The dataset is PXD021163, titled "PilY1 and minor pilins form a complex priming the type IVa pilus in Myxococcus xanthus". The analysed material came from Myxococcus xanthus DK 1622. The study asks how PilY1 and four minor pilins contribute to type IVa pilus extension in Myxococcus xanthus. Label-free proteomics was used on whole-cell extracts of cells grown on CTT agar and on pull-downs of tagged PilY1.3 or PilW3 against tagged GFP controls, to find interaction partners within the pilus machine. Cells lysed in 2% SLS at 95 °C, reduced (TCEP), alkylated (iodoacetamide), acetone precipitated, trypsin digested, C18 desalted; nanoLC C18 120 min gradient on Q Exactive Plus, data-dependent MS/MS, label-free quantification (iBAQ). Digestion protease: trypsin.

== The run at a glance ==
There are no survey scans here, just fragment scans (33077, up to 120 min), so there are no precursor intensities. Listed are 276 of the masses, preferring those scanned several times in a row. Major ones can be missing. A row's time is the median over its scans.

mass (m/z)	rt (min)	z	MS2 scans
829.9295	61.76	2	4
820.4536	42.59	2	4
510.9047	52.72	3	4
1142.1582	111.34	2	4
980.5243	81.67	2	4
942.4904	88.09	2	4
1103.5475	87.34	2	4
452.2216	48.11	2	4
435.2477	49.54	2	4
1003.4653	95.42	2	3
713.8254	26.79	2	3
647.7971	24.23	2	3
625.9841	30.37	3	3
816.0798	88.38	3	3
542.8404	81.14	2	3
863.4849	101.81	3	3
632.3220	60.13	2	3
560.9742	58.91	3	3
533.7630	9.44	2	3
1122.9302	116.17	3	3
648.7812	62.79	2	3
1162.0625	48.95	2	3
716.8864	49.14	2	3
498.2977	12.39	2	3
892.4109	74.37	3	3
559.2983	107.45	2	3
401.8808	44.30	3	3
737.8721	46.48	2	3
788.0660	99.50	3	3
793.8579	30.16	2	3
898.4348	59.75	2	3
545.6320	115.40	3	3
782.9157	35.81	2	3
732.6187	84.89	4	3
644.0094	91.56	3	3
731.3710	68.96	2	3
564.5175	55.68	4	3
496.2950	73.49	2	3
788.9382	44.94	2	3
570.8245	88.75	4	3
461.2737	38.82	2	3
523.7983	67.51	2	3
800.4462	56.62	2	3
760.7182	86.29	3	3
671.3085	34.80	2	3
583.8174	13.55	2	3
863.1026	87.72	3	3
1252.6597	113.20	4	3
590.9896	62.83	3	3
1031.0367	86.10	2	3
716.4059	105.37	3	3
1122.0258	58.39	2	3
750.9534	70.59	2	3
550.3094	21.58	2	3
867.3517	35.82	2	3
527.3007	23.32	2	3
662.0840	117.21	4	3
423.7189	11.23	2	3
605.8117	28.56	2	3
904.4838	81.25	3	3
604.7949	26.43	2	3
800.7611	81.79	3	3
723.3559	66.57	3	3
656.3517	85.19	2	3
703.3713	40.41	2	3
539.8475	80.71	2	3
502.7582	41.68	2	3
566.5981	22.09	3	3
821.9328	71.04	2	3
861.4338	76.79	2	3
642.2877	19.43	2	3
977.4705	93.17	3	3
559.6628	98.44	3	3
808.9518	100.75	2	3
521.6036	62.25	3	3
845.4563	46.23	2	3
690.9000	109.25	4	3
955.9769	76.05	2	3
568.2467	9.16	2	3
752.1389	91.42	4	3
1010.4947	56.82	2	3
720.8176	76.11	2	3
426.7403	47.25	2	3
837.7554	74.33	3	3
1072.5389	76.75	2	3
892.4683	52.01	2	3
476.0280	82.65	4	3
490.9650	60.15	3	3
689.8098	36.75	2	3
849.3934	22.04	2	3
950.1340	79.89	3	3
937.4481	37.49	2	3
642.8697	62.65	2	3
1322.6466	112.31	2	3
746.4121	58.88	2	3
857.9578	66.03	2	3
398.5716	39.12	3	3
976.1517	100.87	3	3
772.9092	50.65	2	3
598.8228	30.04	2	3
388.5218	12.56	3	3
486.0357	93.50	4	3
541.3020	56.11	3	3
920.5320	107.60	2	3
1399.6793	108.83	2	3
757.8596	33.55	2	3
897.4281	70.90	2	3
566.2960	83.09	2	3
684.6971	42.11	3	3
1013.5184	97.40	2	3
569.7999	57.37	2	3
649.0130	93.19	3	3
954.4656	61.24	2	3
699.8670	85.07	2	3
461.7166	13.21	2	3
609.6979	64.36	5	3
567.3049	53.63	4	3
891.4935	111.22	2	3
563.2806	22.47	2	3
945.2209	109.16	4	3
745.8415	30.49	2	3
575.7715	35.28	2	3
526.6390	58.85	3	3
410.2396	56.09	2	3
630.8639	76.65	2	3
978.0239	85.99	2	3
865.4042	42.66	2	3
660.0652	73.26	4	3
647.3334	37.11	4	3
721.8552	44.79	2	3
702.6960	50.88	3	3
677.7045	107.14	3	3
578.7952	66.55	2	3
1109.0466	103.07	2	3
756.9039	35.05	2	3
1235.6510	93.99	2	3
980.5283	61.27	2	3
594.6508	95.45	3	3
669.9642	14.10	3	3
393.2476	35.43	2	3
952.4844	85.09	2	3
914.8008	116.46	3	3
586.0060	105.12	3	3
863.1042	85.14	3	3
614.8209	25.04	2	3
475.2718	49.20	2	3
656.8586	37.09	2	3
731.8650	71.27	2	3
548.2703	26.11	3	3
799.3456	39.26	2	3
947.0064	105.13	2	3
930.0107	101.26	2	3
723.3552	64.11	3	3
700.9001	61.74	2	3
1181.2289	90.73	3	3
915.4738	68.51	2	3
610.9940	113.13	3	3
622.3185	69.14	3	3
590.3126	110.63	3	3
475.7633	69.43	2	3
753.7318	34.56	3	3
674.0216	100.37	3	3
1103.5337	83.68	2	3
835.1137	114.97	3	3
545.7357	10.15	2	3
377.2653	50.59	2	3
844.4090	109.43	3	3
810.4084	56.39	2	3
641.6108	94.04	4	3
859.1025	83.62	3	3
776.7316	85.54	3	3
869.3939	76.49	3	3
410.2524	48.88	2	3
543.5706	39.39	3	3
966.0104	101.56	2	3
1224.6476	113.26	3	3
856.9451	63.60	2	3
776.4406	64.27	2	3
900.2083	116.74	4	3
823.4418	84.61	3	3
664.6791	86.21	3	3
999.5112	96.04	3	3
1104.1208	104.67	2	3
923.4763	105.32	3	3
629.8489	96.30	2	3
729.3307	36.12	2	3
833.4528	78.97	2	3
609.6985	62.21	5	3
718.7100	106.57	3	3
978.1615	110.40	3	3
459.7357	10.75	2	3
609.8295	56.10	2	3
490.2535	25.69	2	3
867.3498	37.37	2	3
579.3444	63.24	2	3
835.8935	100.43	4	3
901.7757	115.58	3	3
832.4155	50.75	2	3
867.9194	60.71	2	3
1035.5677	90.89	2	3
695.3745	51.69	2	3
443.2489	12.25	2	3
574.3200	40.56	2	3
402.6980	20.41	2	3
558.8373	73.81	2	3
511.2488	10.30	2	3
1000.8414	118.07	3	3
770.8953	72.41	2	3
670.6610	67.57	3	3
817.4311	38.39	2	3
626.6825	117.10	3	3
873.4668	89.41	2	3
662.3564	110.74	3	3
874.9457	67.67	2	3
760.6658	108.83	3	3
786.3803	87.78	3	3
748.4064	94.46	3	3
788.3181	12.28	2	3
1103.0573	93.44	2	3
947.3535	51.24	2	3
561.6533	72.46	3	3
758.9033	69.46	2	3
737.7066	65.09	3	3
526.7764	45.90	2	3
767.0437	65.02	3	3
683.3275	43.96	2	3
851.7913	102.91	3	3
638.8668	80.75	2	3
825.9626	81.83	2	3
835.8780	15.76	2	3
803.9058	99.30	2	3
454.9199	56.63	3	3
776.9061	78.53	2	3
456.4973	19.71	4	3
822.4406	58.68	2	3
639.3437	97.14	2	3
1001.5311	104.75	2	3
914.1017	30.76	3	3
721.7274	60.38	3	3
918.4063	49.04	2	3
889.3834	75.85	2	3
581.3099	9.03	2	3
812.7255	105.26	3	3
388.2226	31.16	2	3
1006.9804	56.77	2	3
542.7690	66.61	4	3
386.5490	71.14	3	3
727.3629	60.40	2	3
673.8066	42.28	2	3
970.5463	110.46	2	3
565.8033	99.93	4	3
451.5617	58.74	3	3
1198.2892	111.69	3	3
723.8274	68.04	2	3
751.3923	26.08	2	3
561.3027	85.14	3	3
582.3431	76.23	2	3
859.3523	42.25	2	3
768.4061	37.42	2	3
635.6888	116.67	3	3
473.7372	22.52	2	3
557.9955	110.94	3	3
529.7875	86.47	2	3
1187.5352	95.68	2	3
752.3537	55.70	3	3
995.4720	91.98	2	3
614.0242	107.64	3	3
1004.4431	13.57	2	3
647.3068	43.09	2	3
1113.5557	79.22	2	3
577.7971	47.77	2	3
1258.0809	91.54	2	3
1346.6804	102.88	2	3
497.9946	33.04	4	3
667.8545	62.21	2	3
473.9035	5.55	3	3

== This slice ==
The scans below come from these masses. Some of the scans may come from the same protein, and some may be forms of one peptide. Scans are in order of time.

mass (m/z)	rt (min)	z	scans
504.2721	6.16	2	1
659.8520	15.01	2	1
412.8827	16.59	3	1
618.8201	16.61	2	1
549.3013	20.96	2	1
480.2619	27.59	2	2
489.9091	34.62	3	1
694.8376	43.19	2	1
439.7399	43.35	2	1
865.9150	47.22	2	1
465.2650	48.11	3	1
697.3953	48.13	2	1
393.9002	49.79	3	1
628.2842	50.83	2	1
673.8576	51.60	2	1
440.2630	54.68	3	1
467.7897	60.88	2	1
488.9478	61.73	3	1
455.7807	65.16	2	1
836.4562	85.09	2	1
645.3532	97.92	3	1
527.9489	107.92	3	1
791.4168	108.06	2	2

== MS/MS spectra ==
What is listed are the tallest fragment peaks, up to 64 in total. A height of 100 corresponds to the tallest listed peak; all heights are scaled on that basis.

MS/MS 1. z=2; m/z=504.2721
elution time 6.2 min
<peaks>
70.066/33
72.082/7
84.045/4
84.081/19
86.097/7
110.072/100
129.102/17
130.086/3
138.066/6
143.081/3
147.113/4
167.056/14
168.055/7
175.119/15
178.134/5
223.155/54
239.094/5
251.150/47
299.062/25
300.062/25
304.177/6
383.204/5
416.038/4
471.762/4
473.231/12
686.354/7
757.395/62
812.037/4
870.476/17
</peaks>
Putative peptide: HLAAQSPQR
Probability correct: 99%
Alternative assignments: nothing close
Source protein: Polyketide synthase (MXAN_3938, Q1D5F5)
Explained peaks: 70.066 imm P | 84.045 imm Q-17 | 86.097 imm L/I | 110.072 imm H | 143.081 internal AA | 175.119 y(1) | 223.155 a(2) | 251.150 b(2) | 304.177 b(3)-18 | 383.204 y(3)-17 | 686.354 y(6) | 757.395 y(7) | 870.476 y(8)

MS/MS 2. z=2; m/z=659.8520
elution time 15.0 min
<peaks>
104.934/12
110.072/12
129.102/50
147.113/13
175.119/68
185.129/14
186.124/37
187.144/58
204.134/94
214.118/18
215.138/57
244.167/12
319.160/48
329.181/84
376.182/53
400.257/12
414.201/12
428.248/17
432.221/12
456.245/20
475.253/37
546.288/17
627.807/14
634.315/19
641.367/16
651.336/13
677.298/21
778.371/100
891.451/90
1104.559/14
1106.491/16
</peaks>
Putative peptide: TLNVIGSGHQHR
Probability correct: 99%
Alternative assignments: nothing close
Source protein: Polyketide synthase (MXAN_3938, Q1D5F5)
Explained peaks: 110.072 imm H | 175.119 y(1) | 186.124 internal NV-28 | 187.144 a(2) | 214.118 internal NV | 215.138 b(2) | 329.181 b(3) | 400.257 a(4) | 428.248 b(4) | 634.315 y(5) | 651.336 parent-17(2+) | 778.371 y(7) | 891.451 y(8) | 1104.559 y(10)

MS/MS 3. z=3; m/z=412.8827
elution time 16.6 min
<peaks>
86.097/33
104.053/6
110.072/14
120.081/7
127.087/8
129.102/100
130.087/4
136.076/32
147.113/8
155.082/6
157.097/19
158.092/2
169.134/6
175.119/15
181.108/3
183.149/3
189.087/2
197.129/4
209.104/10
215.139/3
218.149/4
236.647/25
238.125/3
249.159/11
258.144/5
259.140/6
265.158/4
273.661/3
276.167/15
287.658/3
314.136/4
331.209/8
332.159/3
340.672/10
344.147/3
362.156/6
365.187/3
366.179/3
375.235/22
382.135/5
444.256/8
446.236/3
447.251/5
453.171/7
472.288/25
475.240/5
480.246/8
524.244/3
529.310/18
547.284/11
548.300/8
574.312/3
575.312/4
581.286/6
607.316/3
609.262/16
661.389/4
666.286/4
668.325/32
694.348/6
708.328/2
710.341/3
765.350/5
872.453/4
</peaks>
Putative peptide: GVAHEDVGPVTR
Probability correct: 99%
Alternative assignments: nothing close
Source protein: Ribose 5-phosphate isomerase B (rpiB, Q1D344)
Explained peaks: 110.072 imm H | 127.087 internal GP-28 | 129.102 a(2) | 155.082 internal GP | 157.097 b(2) | 158.092 y(1)-17 | 169.134 internal PV-28 | 175.119 y(1) | 181.108 internal AH-28 | 197.129 internal PV | 209.104 internal AH | 236.647 y(4)(2+) | 259.140 y(2)-17 | 265.158 y(5)(2+) | 276.167 y(2) | 344.147 internal EDV | 375.235 y(3) | 382.135 internal HED | 453.171 internal AHED | 472.288 y(4) | 529.310 y(5) | 609.262 b(6) | 708.328 b(7) | 765.350 b(8) | 872.453 y(8)

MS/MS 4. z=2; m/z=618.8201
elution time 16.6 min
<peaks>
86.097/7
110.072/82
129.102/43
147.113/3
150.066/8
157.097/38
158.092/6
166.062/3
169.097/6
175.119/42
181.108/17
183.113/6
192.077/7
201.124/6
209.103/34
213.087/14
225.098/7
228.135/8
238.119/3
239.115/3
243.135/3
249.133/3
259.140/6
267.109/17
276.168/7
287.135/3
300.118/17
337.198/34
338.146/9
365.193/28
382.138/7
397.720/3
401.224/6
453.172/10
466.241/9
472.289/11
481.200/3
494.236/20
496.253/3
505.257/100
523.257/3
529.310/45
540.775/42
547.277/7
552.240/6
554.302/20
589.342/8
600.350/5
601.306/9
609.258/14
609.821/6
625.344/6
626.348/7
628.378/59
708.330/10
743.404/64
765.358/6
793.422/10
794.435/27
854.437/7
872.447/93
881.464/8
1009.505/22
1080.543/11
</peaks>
The same neutral mass as scan 3, in a different charge state and at about the same time. The peaks in common include that scan's b(6), b(7), b(8), y(1), y(2), y(4), y(5) and y(8).
Putative peptide: GVAHEDVGPVTR
Probability correct: 99%
Alternative assignments: nothing close
Source protein: Ribose 5-phosphate isomerase B (rpiB, Q1D344)
Explained peaks: 110.072 imm H | 129.102 a(2) | 157.097 b(2) | 158.092 y(1)-17 | 175.119 y(1) | 181.108 internal AH-28 | 183.113 internal VT-18 | 201.124 internal VT | 209.103 internal AH | 228.135 b(3) | 239.115 internal HE-28 | 259.140 y(2)-17 | 267.109 internal HE | 276.168 y(2) | 337.198 a(4) | 338.146 internal AHE | 365.193 b(4) | 382.138 internal HED | 453.172 internal AHED | 466.241 a(5) | 472.289 y(4) | 494.236 b(5) | 496.253 y(9)-18(2+) | 505.257 y(9)(2+) | 529.310 y(5) | 540.775 y(10)(2+) | 609.258 b(6) | 609.821 parent-18(2+) | 628.378 y(6) | 708.330 b(7) | 743.404 y(7) | 765.358 b(8) | 854.437 y(8)-18 | 872.447 y(8) | 1009.505 y(9) | 1080.543 y(10)

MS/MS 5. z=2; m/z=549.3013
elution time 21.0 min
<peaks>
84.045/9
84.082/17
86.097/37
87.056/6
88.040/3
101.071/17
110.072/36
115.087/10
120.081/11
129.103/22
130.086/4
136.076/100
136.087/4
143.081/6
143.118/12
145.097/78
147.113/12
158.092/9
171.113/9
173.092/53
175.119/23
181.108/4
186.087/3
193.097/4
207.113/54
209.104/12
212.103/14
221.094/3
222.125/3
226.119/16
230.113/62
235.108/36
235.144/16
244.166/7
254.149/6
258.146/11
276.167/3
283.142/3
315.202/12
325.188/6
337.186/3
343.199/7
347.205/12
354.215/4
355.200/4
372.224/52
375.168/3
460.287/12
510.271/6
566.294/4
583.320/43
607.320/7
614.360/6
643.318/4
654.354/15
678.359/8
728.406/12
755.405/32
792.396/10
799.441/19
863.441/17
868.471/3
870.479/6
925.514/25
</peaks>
Putative peptide: TAGLTAPNPQK
Probability correct: 99%
Alternative assignments: nothing close
Source protein: Polyketide synthase (MXAN_3938, Q1D5F5)
Explained peaks: 84.045 imm Q-17 | 84.082 imm K-17 | 86.097 imm L/I | 87.056 imm N | 101.071 imm Q | 129.103 y(1)-18 | 130.086 y(1)-17 | 143.118 internal GL-28 | 145.097 a(2) | 147.113 y(1) | 171.113 internal GL | 173.092 b(2) | 212.103 b(3)-18 | 226.119 internal PQ | 230.113 b(3) | 258.146 y(2)-17 | 283.142 internal APN | 315.202 a(4) | 325.188 b(4)-18 | 343.199 b(4) | 354.215 y(3)-18 | 355.200 y(3)-17 | 372.224 y(3) | 566.294 y(5)-17 | 583.320 y(5) | 654.354 y(6) | 755.405 y(7) | 925.514 y(9)

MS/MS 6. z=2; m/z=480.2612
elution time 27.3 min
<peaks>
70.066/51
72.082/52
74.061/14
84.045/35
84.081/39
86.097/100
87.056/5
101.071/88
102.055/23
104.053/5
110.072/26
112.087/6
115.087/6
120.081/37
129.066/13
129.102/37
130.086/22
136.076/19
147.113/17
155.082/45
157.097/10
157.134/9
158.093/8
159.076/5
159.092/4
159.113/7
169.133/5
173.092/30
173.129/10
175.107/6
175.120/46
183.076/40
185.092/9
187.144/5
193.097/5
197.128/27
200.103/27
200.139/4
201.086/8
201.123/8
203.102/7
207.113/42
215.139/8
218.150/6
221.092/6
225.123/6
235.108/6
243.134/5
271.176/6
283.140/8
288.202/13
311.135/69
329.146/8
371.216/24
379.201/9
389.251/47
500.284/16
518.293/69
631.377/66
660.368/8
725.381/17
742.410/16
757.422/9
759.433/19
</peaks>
Putative peptide: EAQLETLR
Probability correct: 99%
Alternative assignments: nothing close
Source protein: Polyketide synthase (MXAN_3938, Q1D5F5)
Explained peaks: 74.061 imm T | 84.045 imm E-18 | 86.097 imm L/I | 101.071 imm Q | 102.055 a(1) | 112.087 imm R-17 | 158.093 y(1)-17 | 173.092 a(2) | 175.120 y(1) | 183.076 b(2)-18 | 187.144 internal TL-28 | 197.128 internal TL-18 | 200.103 internal AQ | 201.086 b(2) | 215.139 internal TL | 225.123 internal LE-18 | 243.134 internal LE | 271.176 y(2)-17 | 288.202 y(2) | 311.135 b(3)-18 | 329.146 b(3) | 371.216 y(6)-18(2+) | 389.251 y(3) | 500.284 y(4)-18 | 518.293 y(4) | 631.377 y(5) | 742.410 y(6)-17 | 759.433 y(6)

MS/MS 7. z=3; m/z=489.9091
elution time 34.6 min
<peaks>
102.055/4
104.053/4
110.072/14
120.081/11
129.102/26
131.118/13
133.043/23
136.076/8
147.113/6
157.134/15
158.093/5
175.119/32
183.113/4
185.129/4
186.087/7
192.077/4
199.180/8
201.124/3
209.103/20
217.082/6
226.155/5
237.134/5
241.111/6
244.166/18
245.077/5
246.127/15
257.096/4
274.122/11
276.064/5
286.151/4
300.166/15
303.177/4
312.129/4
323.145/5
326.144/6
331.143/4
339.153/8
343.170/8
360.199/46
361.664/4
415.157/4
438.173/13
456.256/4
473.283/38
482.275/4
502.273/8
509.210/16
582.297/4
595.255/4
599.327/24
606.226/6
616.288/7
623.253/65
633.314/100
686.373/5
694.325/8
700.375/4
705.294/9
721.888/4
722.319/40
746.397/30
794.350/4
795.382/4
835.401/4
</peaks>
Putative peptide: AHNDANVLC(cam)LGQR
Probability correct: 99%
Alternative assignments: nothing close
Source protein: Ribose 5-phosphate isomerase B (rpiB, Q1D344)
Explained peaks: 110.072 imm H | 133.043 imm C(cam) | 158.093 y(1)-17 | 175.119 y(1) | 186.087 internal AN | 209.103 b(2) | 246.127 internal LC(cam)-28 | 274.122 internal LC(cam) | 286.151 y(2)-17 | 303.177 y(2) | 312.129 b(6)(2+) | 323.145 b(3) | 331.143 internal C(cam)LG | 343.170 y(3)-17 | 360.199 y(3) | 361.664 b(7)(2+) | 415.157 internal NDAN | 438.173 b(4) | 456.256 y(4)-17 | 473.283 y(4) | 509.210 b(5) | 595.255 a(6) | 606.226 b(6)-17 | 616.288 y(5)-17 | 623.253 b(6) | 633.314 y(5) | 694.325 a(7) | 705.294 b(7)-17 | 722.319 b(7) | 746.397 y(6) | 835.401 b(8)

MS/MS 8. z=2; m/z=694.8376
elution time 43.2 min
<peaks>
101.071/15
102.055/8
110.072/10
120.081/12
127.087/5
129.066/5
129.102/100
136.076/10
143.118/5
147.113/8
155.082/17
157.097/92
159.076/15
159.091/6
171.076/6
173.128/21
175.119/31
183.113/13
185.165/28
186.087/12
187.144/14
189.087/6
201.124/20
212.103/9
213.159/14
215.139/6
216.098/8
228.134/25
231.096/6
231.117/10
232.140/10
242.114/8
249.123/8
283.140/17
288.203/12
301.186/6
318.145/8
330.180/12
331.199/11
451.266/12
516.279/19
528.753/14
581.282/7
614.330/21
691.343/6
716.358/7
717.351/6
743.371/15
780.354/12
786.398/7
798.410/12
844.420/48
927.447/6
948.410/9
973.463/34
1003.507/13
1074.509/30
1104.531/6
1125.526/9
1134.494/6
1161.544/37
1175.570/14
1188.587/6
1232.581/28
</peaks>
Putative peptide: GVASTETEYYLR
Probability correct: 99%
Alternative assignments: nothing close
Source protein: Polyketide synthase (MXAN_3938, Q1D5F5)
Explained peaks: 102.055 imm E | 129.102 a(2) | 136.076 imm Y | 157.097 b(2) | 159.076 internal AS | 171.076 internal ST-18 | 175.119 y(1) | 189.087 internal ST | 228.134 b(3) | 231.096 internal TE | 288.203 y(2) | 451.266 y(3) | 528.753 y(8)-18(2+) | 614.330 y(4) | 743.371 y(5) | 844.420 y(6) | 973.463 y(7) | 1074.509 y(8) | 1161.544 y(9) | 1232.581 y(10)

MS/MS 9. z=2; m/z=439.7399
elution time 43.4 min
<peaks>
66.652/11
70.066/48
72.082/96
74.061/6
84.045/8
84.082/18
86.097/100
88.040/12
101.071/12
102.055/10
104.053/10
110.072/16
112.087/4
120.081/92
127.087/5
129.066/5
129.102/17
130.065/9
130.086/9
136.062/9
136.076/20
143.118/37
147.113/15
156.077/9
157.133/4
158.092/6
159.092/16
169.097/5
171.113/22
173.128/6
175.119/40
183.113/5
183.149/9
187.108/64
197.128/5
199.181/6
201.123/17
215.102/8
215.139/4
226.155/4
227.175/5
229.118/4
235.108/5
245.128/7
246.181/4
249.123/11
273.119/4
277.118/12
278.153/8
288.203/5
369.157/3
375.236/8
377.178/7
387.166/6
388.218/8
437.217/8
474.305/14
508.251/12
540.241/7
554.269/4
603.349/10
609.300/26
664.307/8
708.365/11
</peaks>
Putative peptide: GLVTAFDR
Probability correct: 98%
Alternative assignments: nothing close
Source protein: Polyketide synthase (MXAN_3938, Q1D5F5)
Explained peaks: 72.082 imm V | 74.061 imm T | 86.097 imm L/I | 88.040 imm D | 112.087 imm R-17 | 120.081 imm F | 143.118 a(2) | 158.092 y(1)-17 | 171.113 b(2) | 173.128 internal VT-28 | 175.119 y(1) | 183.113 internal VT-18 | 201.123 internal VT | 273.119 y(2)-17 | 437.217 y(3) | 508.251 y(4) | 609.300 y(5) | 708.365 y(6)

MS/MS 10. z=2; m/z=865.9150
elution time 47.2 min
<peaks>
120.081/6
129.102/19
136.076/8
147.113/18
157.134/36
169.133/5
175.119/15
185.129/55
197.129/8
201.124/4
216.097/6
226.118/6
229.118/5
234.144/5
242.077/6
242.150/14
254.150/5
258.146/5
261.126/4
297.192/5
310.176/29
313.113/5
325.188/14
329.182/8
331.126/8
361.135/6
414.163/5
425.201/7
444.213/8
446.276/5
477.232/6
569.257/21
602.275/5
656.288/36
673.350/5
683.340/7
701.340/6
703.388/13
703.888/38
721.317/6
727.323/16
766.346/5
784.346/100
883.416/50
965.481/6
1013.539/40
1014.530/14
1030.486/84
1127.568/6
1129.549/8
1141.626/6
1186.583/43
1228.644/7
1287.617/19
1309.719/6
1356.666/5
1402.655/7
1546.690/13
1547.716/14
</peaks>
Putative peptide: LAGSDTGVFVGASGSDYK
Probability correct: 99%
Alternative assignments: nothing close
Source protein: Polyketide synthase (MXAN_3938, Q1D5F5)
Explained peaks: 120.081 imm F | 129.102 y(1)-18 | 136.076 imm Y | 147.113 y(1) | 157.134 a(2) | 185.129 b(2) | 216.097 internal AGS | 242.150 b(3) | 258.146 internal TGV | 310.176 y(2) | 329.182 b(4) | 331.126 internal AGSD | 361.135 internal GSDT | 425.201 y(3) | 444.213 b(5) | 569.257 y(5) | 602.275 b(7) | 656.288 y(6) | 673.350 a(8) | 683.340 b(8)-18 | 701.340 b(8) | 727.323 y(7) | 766.346 y(8)-18 | 784.346 y(8) | 883.416 y(9) | 1030.486 y(10) | 1129.549 y(11) | 1186.583 y(12) | 1287.617 y(13) | 1402.655 y(14) | 1546.690 y(16)

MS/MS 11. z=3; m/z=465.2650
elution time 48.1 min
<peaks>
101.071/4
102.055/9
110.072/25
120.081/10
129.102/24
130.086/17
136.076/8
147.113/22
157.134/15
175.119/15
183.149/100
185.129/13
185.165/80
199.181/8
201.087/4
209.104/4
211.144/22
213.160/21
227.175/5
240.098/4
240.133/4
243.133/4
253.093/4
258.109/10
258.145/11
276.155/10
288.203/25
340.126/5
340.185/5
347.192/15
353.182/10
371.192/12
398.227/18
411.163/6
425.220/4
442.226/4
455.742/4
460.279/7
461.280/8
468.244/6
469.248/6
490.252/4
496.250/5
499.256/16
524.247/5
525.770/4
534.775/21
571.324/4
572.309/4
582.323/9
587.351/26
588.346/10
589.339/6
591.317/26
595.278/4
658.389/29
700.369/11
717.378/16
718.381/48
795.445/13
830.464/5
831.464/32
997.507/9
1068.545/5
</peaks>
Putative peptide: VILASDHAGLELR
Probability correct: 99%
Alternative assignments: nothing close
Source protein: Ribose 5-phosphate isomerase B (rpiB, Q1D344)
Explained peaks: 102.055 imm E | 110.072 imm H | 157.134 internal LA-28 | 175.119 y(1) | 185.129 internal LA | 185.165 a(2) | 199.181 internal IL-28 | 209.104 internal HA | 213.160 b(2) | 227.175 internal IL | 243.133 internal LE | 253.093 internal DH | 288.203 y(2) | 340.126 internal SDH | 371.192 internal AGLE | 398.227 y(7)(2+) | 411.163 internal ASDH | 455.742 y(8)(2+) | 490.252 y(9)-18(2+) | 499.256 y(9)(2+) | 525.770 y(10)-18(2+) | 534.775 y(10)(2+) | 587.351 y(5) | 591.317 y(11)(2+) | 658.389 y(6) | 795.445 y(7) | 997.507 y(9) | 1068.545 y(10)

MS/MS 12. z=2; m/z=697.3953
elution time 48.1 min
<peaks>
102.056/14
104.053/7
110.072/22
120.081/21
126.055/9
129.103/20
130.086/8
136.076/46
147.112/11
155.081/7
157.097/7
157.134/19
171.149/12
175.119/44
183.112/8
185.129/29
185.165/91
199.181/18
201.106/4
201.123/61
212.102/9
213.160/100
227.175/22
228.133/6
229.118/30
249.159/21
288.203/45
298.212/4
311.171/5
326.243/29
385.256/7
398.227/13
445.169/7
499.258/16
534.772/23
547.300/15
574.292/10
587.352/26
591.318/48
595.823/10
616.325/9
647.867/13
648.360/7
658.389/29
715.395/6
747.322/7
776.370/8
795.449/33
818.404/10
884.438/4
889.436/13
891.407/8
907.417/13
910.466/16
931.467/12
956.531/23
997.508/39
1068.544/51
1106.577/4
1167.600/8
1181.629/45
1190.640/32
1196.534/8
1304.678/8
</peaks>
The same neutral mass as scan 11, at another charge and at about the same time. Recurring here: that scan's y(6), y(7), y(7)(2+), y(9), y(9)(2+), y(10), y(10)(2+) and y(11)(2+).
Putative peptide: VILASDHAGLELR
Probability correct: 99%
Alternative assignments: nothing close
Source protein: Ribose 5-phosphate isomerase B (rpiB, Q1D344)
Explained peaks: 102.056 imm E | 110.072 imm H | 157.134 internal LA-28 | 175.119 y(1) | 185.129 internal LA | 185.165 a(2) | 199.181 internal IL-28 | 213.160 b(2) | 227.175 internal IL | 288.203 y(2) | 298.212 internal ILA | 326.243 b(3) | 398.227 y(7)(2+) | 499.258 y(9)(2+) | 534.772 y(10)(2+) | 587.352 y(5) | 591.318 y(11)(2+) | 658.389 y(6) | 795.449 y(7) | 997.508 y(9) | 1068.544 y(10) | 1106.577 b(11) | 1181.629 y(11)

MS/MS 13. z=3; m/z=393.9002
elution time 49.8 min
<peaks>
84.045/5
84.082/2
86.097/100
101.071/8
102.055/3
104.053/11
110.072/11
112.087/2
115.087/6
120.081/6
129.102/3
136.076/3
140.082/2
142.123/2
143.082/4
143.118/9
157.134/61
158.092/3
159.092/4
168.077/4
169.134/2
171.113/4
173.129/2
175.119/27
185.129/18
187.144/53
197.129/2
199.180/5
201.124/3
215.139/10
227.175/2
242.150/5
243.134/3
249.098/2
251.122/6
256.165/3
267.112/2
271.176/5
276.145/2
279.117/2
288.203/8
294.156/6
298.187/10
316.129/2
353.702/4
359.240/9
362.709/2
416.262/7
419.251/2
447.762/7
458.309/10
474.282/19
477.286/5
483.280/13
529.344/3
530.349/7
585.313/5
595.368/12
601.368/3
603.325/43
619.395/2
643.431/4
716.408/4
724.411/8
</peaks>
Putative peptide: TLAGLEHVALR
Probability correct: 99%
Alternative assignments: nothing close
Source protein: Polyketide synthase (MXAN_3938, Q1D5F5)
Explained peaks: 84.045 imm E-18 | 86.097 imm L/I | 102.055 imm E | 110.072 imm H | 112.087 imm R-17 | 143.118 internal GL-28 | 157.134 internal LA-28 | 158.092 y(1)-17 | 171.113 internal GL | 175.119 y(1) | 185.129 internal LA | 187.144 a(2) | 197.129 b(2)-18 | 215.139 b(2) | 242.150 internal LAG | 243.134 internal LE | 271.176 y(2)-17 | 288.203 y(2) | 298.187 y(5)(2+) | 353.702 y(6)-18(2+) | 359.240 y(3) | 362.709 y(6)(2+) | 419.251 y(7)(2+) | 447.762 y(8)(2+) | 458.309 y(4) | 483.280 y(9)(2+) | 595.368 y(5) | 724.411 y(6)

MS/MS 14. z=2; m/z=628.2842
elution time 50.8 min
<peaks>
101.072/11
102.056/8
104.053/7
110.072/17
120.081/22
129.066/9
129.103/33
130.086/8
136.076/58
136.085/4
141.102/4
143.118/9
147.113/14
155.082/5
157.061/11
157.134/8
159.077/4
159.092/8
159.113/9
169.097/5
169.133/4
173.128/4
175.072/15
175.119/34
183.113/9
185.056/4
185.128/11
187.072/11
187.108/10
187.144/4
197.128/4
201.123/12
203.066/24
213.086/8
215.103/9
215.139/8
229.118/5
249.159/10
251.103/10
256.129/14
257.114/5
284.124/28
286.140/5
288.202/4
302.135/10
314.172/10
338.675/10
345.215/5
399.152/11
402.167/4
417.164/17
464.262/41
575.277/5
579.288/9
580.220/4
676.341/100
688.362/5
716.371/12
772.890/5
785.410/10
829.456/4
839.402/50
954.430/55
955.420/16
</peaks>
Putative peptide: DSVDYPDFAAR
Probability correct: 99%
Alternative assignments: nothing close
Source protein: Ribose 5-phosphate isomerase B (rpiB, Q1D344)
Explained peaks: 120.081 imm F | 136.076 imm Y | 159.113 internal SV-28 | 169.097 internal SV-18 | 175.072 a(2) | 175.119 y(1) | 185.056 b(2)-18 | 187.108 internal SV | 203.066 b(2) | 213.086 internal PD | 215.103 internal VD | 284.124 b(3)-18 | 302.135 b(3) | 338.675 y(6)(2+) | 399.152 b(4)-18 | 417.164 b(4) | 464.262 y(4) | 579.288 y(5) | 580.220 b(5) | 676.341 y(6) | 839.402 y(7) | 954.430 y(8)

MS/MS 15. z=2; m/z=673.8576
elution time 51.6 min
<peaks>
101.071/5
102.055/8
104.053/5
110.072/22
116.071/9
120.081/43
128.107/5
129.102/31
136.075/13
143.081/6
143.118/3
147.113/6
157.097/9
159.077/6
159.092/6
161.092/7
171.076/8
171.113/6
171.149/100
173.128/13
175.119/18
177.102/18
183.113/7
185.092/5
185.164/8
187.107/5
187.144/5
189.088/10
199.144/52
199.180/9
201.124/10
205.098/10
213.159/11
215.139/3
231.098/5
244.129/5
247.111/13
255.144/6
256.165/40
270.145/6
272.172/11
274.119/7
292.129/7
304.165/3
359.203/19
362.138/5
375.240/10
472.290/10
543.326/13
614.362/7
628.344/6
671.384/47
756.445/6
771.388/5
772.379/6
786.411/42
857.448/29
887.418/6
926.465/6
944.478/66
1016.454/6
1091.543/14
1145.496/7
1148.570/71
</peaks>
Putative peptide: VVGFSADGAALSPR
Probability correct: 99%
Alternative assignments: nothing close
Source protein: Polyketide synthase (MXAN_3938, Q1D5F5)
Explained peaks: 120.081 imm F | 129.102 internal VG-28 | 143.081 internal AA | 157.097 internal VG | 159.077 internal SA | 171.149 a(2) | 173.128 internal LS-28 | 175.119 y(1) | 177.102 internal GF-28 | 183.113 internal LS-18 | 185.092 internal SP | 199.144 b(2) | 201.124 internal LS | 205.098 internal GF | 255.144 y(2)-17 | 256.165 b(3) | 272.172 y(2) | 274.119 internal GFS-18 | 292.129 internal GFS | 304.165 internal VGF | 359.203 y(3) | 472.290 y(4) | 543.326 y(5) | 614.362 y(6) | 671.384 y(7) | 786.411 y(8) | 857.448 y(9) | 926.465 y(10)-18 | 944.478 y(10) | 1091.543 y(11) | 1148.570 y(12)

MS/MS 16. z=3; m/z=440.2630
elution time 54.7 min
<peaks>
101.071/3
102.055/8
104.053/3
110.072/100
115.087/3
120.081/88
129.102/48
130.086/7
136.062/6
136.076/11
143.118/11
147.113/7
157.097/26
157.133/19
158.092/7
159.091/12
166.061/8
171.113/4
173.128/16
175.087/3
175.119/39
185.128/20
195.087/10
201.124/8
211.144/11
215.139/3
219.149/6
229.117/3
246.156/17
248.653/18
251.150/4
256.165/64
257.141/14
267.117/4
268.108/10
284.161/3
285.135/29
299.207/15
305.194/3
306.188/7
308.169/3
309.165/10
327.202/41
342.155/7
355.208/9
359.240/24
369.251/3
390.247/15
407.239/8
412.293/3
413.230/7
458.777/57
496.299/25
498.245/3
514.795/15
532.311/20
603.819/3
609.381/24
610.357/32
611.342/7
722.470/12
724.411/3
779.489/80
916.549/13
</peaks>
Putative peptide: VGVFHGILHLAR
Probability correct: 99%
Alternative assignments: nothing close
Source protein: Polyketide synthase (MXAN_3938, Q1D5F5)
Explained peaks: 110.072 imm H | 120.081 imm F | 129.102 a(2) | 143.118 internal GI-28 | 157.097 b(2) | 157.133 internal LA-28 | 158.092 y(1)-17 | 171.113 internal GI | 175.119 y(1) | 185.128 internal LA | 195.087 internal HG | 246.156 y(2) | 248.653 y(4)(2+) | 251.150 internal LH | 256.165 b(3) | 257.141 internal FH-28 | 285.135 internal FH | 305.194 y(5)(2+) | 308.169 internal HGI | 342.155 internal FHG | 355.208 y(9)(3+) | 359.240 y(3) | 390.247 y(7)(2+) | 407.239 y(11)(3+) | 458.777 y(8)(2+) | 496.299 y(4) | 532.311 y(9)(2+) | 609.381 y(5) | 610.357 y(11)(2+) | 722.470 y(6) | 779.489 y(7) | 916.549 y(8)

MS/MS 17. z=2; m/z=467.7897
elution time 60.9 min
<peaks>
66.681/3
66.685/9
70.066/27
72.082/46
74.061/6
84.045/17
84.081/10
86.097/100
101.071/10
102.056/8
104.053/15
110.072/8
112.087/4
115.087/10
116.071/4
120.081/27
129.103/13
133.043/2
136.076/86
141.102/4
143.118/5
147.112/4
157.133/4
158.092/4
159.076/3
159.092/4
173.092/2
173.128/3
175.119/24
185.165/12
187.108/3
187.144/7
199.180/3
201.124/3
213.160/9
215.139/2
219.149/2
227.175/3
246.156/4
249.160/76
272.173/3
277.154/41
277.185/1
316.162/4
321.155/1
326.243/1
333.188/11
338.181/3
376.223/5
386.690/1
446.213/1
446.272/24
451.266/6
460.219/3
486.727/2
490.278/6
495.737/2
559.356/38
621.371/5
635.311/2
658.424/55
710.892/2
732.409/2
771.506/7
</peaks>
Putative peptide: YLVLLSAR
Probability correct: 99%
Alternative assignments: nothing close
Source protein: Polyketide synthase (MXAN_3938, Q1D5F5)
Explained peaks: 72.082 imm V | 86.097 imm L/I | 112.087 imm R-17 | 136.076 imm Y | 158.092 y(1)-17 | 159.076 internal SA | 173.128 internal LS-28 | 175.119 y(1) | 185.165 internal LV-28 | 199.180 internal LL-28 | 201.124 internal LS | 213.160 internal LV | 227.175 internal LL | 246.156 y(2) | 249.160 a(2) | 277.154 b(2) | 316.162 y(3)-17 | 326.243 internal LVL | 333.188 y(3) | 376.223 b(3) | 446.272 y(4) | 559.356 y(5) | 658.424 y(6) | 771.506 y(7)

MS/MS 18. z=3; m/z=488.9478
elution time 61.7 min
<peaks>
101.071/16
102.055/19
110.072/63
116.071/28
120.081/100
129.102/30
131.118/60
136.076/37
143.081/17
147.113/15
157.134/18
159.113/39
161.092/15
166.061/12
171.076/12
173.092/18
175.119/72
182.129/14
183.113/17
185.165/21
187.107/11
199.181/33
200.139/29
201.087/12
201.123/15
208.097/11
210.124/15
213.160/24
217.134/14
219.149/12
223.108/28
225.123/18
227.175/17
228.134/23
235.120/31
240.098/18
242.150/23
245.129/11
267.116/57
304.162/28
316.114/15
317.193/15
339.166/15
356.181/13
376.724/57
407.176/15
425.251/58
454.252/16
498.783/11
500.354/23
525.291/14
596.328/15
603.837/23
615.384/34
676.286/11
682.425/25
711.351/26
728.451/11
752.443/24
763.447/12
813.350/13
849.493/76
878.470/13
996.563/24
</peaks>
Putative peptide: LQQVFPHDVLLR
Probability correct: 99%
Alternative assignments: nothing close
Source protein: Polyketide synthase (MXAN_3938, Q1D5F5)
Explained peaks: 101.071 imm Q | 110.072 imm H | 120.081 imm F | 175.119 y(1) | 225.123 b(2)-17 | 242.150 b(2) | 376.724 y(6)(2+) | 425.251 y(7)(2+) | 498.783 y(8)(2+) | 500.354 y(4) | 603.837 y(10)-17(2+) | 615.384 y(5) | 752.443 y(6) | 849.493 y(7) | 996.563 y(8)

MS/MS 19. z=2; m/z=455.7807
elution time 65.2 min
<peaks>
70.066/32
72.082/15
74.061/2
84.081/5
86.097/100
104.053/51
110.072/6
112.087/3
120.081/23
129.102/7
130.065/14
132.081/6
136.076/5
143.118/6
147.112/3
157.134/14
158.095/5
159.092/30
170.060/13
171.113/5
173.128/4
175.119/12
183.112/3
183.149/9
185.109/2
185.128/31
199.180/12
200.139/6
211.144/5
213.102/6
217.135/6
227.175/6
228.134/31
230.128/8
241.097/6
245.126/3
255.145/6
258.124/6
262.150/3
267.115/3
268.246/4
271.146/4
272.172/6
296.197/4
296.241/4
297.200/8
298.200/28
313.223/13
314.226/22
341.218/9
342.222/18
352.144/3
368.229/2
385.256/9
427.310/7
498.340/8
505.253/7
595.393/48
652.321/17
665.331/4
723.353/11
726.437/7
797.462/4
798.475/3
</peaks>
Putative peptide: LAMPILPR
Probability correct: 99%
Alternative assignments: nothing close
Source protein: Polyketide synthase (MXAN_3938, Q1D5F5)
Explained peaks: 70.066 imm P | 86.097 imm L/I | 104.053 imm M | 112.087 imm R-17 | 157.134 a(2) | 175.119 y(1) | 183.149 internal PI-28 | 185.128 b(2) | 199.180 internal IL-28 | 211.144 internal PI | 227.175 internal IL | 255.145 y(2)-17 | 272.172 y(2) | 298.200 y(5)(2+) | 368.229 y(3)-17 | 385.256 y(3) | 498.340 y(4) | 595.393 y(5) | 726.437 y(6)

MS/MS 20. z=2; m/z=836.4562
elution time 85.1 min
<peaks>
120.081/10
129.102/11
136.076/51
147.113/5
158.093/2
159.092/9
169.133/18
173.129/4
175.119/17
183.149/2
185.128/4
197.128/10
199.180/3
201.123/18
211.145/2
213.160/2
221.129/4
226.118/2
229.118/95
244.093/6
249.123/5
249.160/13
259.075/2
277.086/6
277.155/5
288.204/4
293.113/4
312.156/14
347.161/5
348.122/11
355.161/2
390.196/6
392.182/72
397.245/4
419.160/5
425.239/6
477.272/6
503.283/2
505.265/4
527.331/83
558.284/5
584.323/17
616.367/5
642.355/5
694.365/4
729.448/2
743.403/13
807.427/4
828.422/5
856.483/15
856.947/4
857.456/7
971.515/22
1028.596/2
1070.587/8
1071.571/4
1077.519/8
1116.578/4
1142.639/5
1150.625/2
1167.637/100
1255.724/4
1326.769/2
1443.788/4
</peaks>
Putative peptide: VEYLPVDITDPAALR
Probability correct: 90%
Alternative assignments: nothing close
Source protein: Polyketide synthase (MXAN_3938, Q1D5F5)
Explained peaks: 136.076 imm Y | 158.093 y(1)-17 | 169.133 internal PV-28 | 175.119 y(1) | 183.149 internal LP-28 | 185.128 internal AL | 197.128 internal PV | 201.123 a(2) | 211.145 internal LP | 229.118 b(2) | 249.160 internal YL-28 | 277.155 internal YL | 288.204 y(2) | 293.113 internal EY | 312.156 internal PVD | 355.161 internal DPAA | 392.182 b(3) | 425.239 internal LPVD | 477.272 a(4) | 505.265 b(4) | 527.331 y(5) | 584.323 y(11)(2+) | 642.355 y(6) | 743.403 y(7) | 856.483 y(8) | 971.515 y(9) | 1070.587 y(10) | 1167.637 y(11) | 1443.788 y(13)
Probably mixed in: M(ox)EAALNDALILINEK, charge 2, m/z 837.45; its peaks: 147.113 y(1) | 277.086 b(2) | 348.122 b(3) | 390.196 y(3) | 419.160 b(4) | 503.283 y(4) | 616.367 y(5) | 729.448 y(6) | 1028.596 y(9) | 1142.639 y(10) | 1255.724 y(11) | 1326.769 y(12)

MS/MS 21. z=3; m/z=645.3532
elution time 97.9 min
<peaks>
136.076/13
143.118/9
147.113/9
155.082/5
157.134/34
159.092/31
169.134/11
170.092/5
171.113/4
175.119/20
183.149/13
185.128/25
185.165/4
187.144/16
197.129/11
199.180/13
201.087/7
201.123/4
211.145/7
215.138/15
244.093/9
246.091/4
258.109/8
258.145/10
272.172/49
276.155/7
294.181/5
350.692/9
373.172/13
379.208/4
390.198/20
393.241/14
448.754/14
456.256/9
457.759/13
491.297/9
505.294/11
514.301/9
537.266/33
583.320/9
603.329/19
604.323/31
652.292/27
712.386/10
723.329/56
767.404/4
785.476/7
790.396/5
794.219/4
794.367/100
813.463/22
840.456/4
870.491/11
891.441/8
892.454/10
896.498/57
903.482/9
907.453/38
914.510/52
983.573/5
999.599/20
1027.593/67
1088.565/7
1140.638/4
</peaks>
Putative peptide: ALDRFPLTLIAADFNEK
Probability correct: 99%
Alternative assignments: nothing close
Source protein: Polyketide synthase (MXAN_3938, Q1D5F5)
Explained peaks: 147.113 y(1) | 157.134 a(2) | 183.149 internal PL-28 | 185.128 b(2) | 187.144 internal LT-28 | 197.129 internal LT-18 | 211.145 internal PL | 215.138 internal LT | 244.093 internal NE | 258.109 internal AAD | 258.145 y(2)-18 | 276.155 y(2) | 350.692 b(6)(2+) | 373.172 y(3)-17 | 390.198 y(3) | 448.754 b(8)-18(2+) | 456.256 b(4) | 457.759 b(8)(2+) | 505.294 b(9)-18(2+) | 514.301 b(9)(2+) | 537.266 y(4) | 603.329 b(5) | 652.292 y(5) | 723.329 y(6) | 794.367 y(7) | 813.463 b(7) | 896.498 b(8)-18 | 907.453 y(8) | 914.510 b(8) | 999.599 a(9) | 1027.593 b(9)

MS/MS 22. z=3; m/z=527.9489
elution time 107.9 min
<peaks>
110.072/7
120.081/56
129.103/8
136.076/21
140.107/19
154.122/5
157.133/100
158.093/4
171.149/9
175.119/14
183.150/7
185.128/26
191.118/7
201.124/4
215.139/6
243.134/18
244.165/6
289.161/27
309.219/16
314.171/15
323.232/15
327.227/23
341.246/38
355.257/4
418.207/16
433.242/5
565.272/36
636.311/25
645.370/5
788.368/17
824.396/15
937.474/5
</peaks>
Putative peptide: AILEAFLSTAFEGGR
Probability correct: 98%
Alternative assignments: nothing close
Source protein: Ribose 5-phosphate isomerase B (rpiB, Q1D344)
Explained peaks: 120.081 imm F | 157.133 a(2) | 158.093 y(1)-17 | 175.119 y(1) | 185.128 b(2) | 201.124 internal LS | 215.139 internal LE-28 | 243.134 internal LE | 289.161 y(3) | 314.171 internal LEA | 418.207 y(4) | 565.272 y(5) | 636.311 y(6) | 824.396 y(8) | 937.474 y(9)

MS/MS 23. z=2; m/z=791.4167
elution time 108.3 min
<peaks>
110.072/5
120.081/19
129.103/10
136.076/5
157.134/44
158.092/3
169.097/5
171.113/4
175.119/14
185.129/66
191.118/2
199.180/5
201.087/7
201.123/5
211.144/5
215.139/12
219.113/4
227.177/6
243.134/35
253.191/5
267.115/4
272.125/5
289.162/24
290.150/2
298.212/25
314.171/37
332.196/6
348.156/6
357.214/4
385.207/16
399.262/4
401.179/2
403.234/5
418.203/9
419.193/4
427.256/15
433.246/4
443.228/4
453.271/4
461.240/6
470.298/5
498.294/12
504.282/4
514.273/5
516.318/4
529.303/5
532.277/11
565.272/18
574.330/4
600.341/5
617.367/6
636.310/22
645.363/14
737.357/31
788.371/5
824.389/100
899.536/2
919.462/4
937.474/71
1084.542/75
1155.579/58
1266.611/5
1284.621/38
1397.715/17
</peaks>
Same neutral mass as scan 22, in a different charge state and at about the same time. The peaks in common include scan 22's b(2), y(1), y(3), y(4), y(5), y(6), y(8) and y(9).
Putative peptide: AILEAFLSTAFEGGR
Probability correct: 99%
Alternative assignments: nothing close
Source protein: Ribose 5-phosphate isomerase B (rpiB, Q1D344)
Explained peaks: 120.081 imm F | 157.134 a(2) | 158.092 y(1)-17 | 175.119 y(1) | 185.129 b(2) | 191.118 internal AF-28 | 199.180 internal IL-28 | 201.087 internal EA | 201.123 internal LS | 215.139 internal LE-28 | 219.113 internal AF | 227.177 internal IL | 243.134 internal LE | 289.162 y(3) | 298.212 b(3) | 314.171 internal LEA | 332.196 internal AFL | 348.156 internal EAF | 399.262 a(4) | 401.179 y(4)-17 | 418.203 y(4) | 427.256 b(4) | 461.240 internal LEAF | 470.298 a(5) | 498.294 b(5) | 565.272 y(5) | 617.367 a(6) | 636.310 y(6) | 645.363 b(6) | 737.357 y(7) | 824.389 y(8) | 919.462 y(9)-18 | 937.474 y(9) | 1084.542 y(10) | 1155.579 y(11) | 1266.611 y(12)-18 | 1284.621 y(12) | 1397.715 y(13)

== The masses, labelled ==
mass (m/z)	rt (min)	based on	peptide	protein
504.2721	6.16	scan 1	HLAAQSPQR	Polyketide synthase (Q1D5F5)
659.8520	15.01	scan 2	TLNVIGSGHQHR	Polyketide synthase (Q1D5F5)
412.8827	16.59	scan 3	GVAHEDVGPVTR	rpiB
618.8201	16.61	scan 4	GVAHEDVGPVTR	rpiB
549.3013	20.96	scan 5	TAGLTAPNPQK	Polyketide synthase (Q1D5F5)
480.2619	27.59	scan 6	EAQLETLR	Polyketide synthase (Q1D5F5)
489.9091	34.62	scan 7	AHNDANVLC(cam)LGQR	rpiB
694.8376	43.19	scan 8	GVASTETEYYLR	Polyketide synthase (Q1D5F5)
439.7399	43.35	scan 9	GLVTAFDR	Polyketide synthase (Q1D5F5)
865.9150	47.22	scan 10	LAGSDTGVFVGASGSDYK	Polyketide synthase (Q1D5F5)
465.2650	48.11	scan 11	VILASDHAGLELR	rpiB
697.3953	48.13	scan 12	VILASDHAGLELR	rpiB
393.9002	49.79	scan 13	TLAGLEHVALR	Polyketide synthase (Q1D5F5)
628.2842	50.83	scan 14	DSVDYPDFAAR	rpiB
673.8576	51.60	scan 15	VVGFSADGAALSPR	Polyketide synthase (Q1D5F5)
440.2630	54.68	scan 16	VGVFHGILHLAR	Polyketide synthase (Q1D5F5)
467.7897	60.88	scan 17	YLVLLSAR	Polyketide synthase (Q1D5F5)
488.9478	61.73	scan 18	LQQVFPHDVLLR	Polyketide synthase (Q1D5F5)
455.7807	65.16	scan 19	LAMPILPR	Polyketide synthase (Q1D5F5)
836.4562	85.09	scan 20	VEYLPVDITDPAALR	Polyketide synthase (Q1D5F5)
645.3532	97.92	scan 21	ALDRFPLTLIAADFNEK	Polyketide synthase (Q1D5F5)
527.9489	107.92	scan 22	AILEAFLSTAFEGGR	rpiB
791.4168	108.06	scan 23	AILEAFLSTAFEGGR	rpiB

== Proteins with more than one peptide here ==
- Scans 1, 2, 5, 6, 8, 9, 10, 13, 15, 16, 17, 18, 19, 20 and 21: 15 peptides of Polyketide synthase (MXAN_3938, Q1D5F5). These scans cover residues 248-259, 312-328, 336-346, 734-745, 942-959, 1103-1113, 1152-1159, 1280-1287, 1371-1382, 1621-1634, 1734-1741, 1747-1761, 1771-1782, 2057-2064 and 2078-2086 of its 2088 residues.
- Scans 3, 4, 7, 11, 12, 14, 22 and 23: 5 peptides of Ribose 5-phosphate isomerase B (rpiB, Q1D344). These scans cover residues 3-15, 26-48, 97-109 and 118-132 of its 147 residues.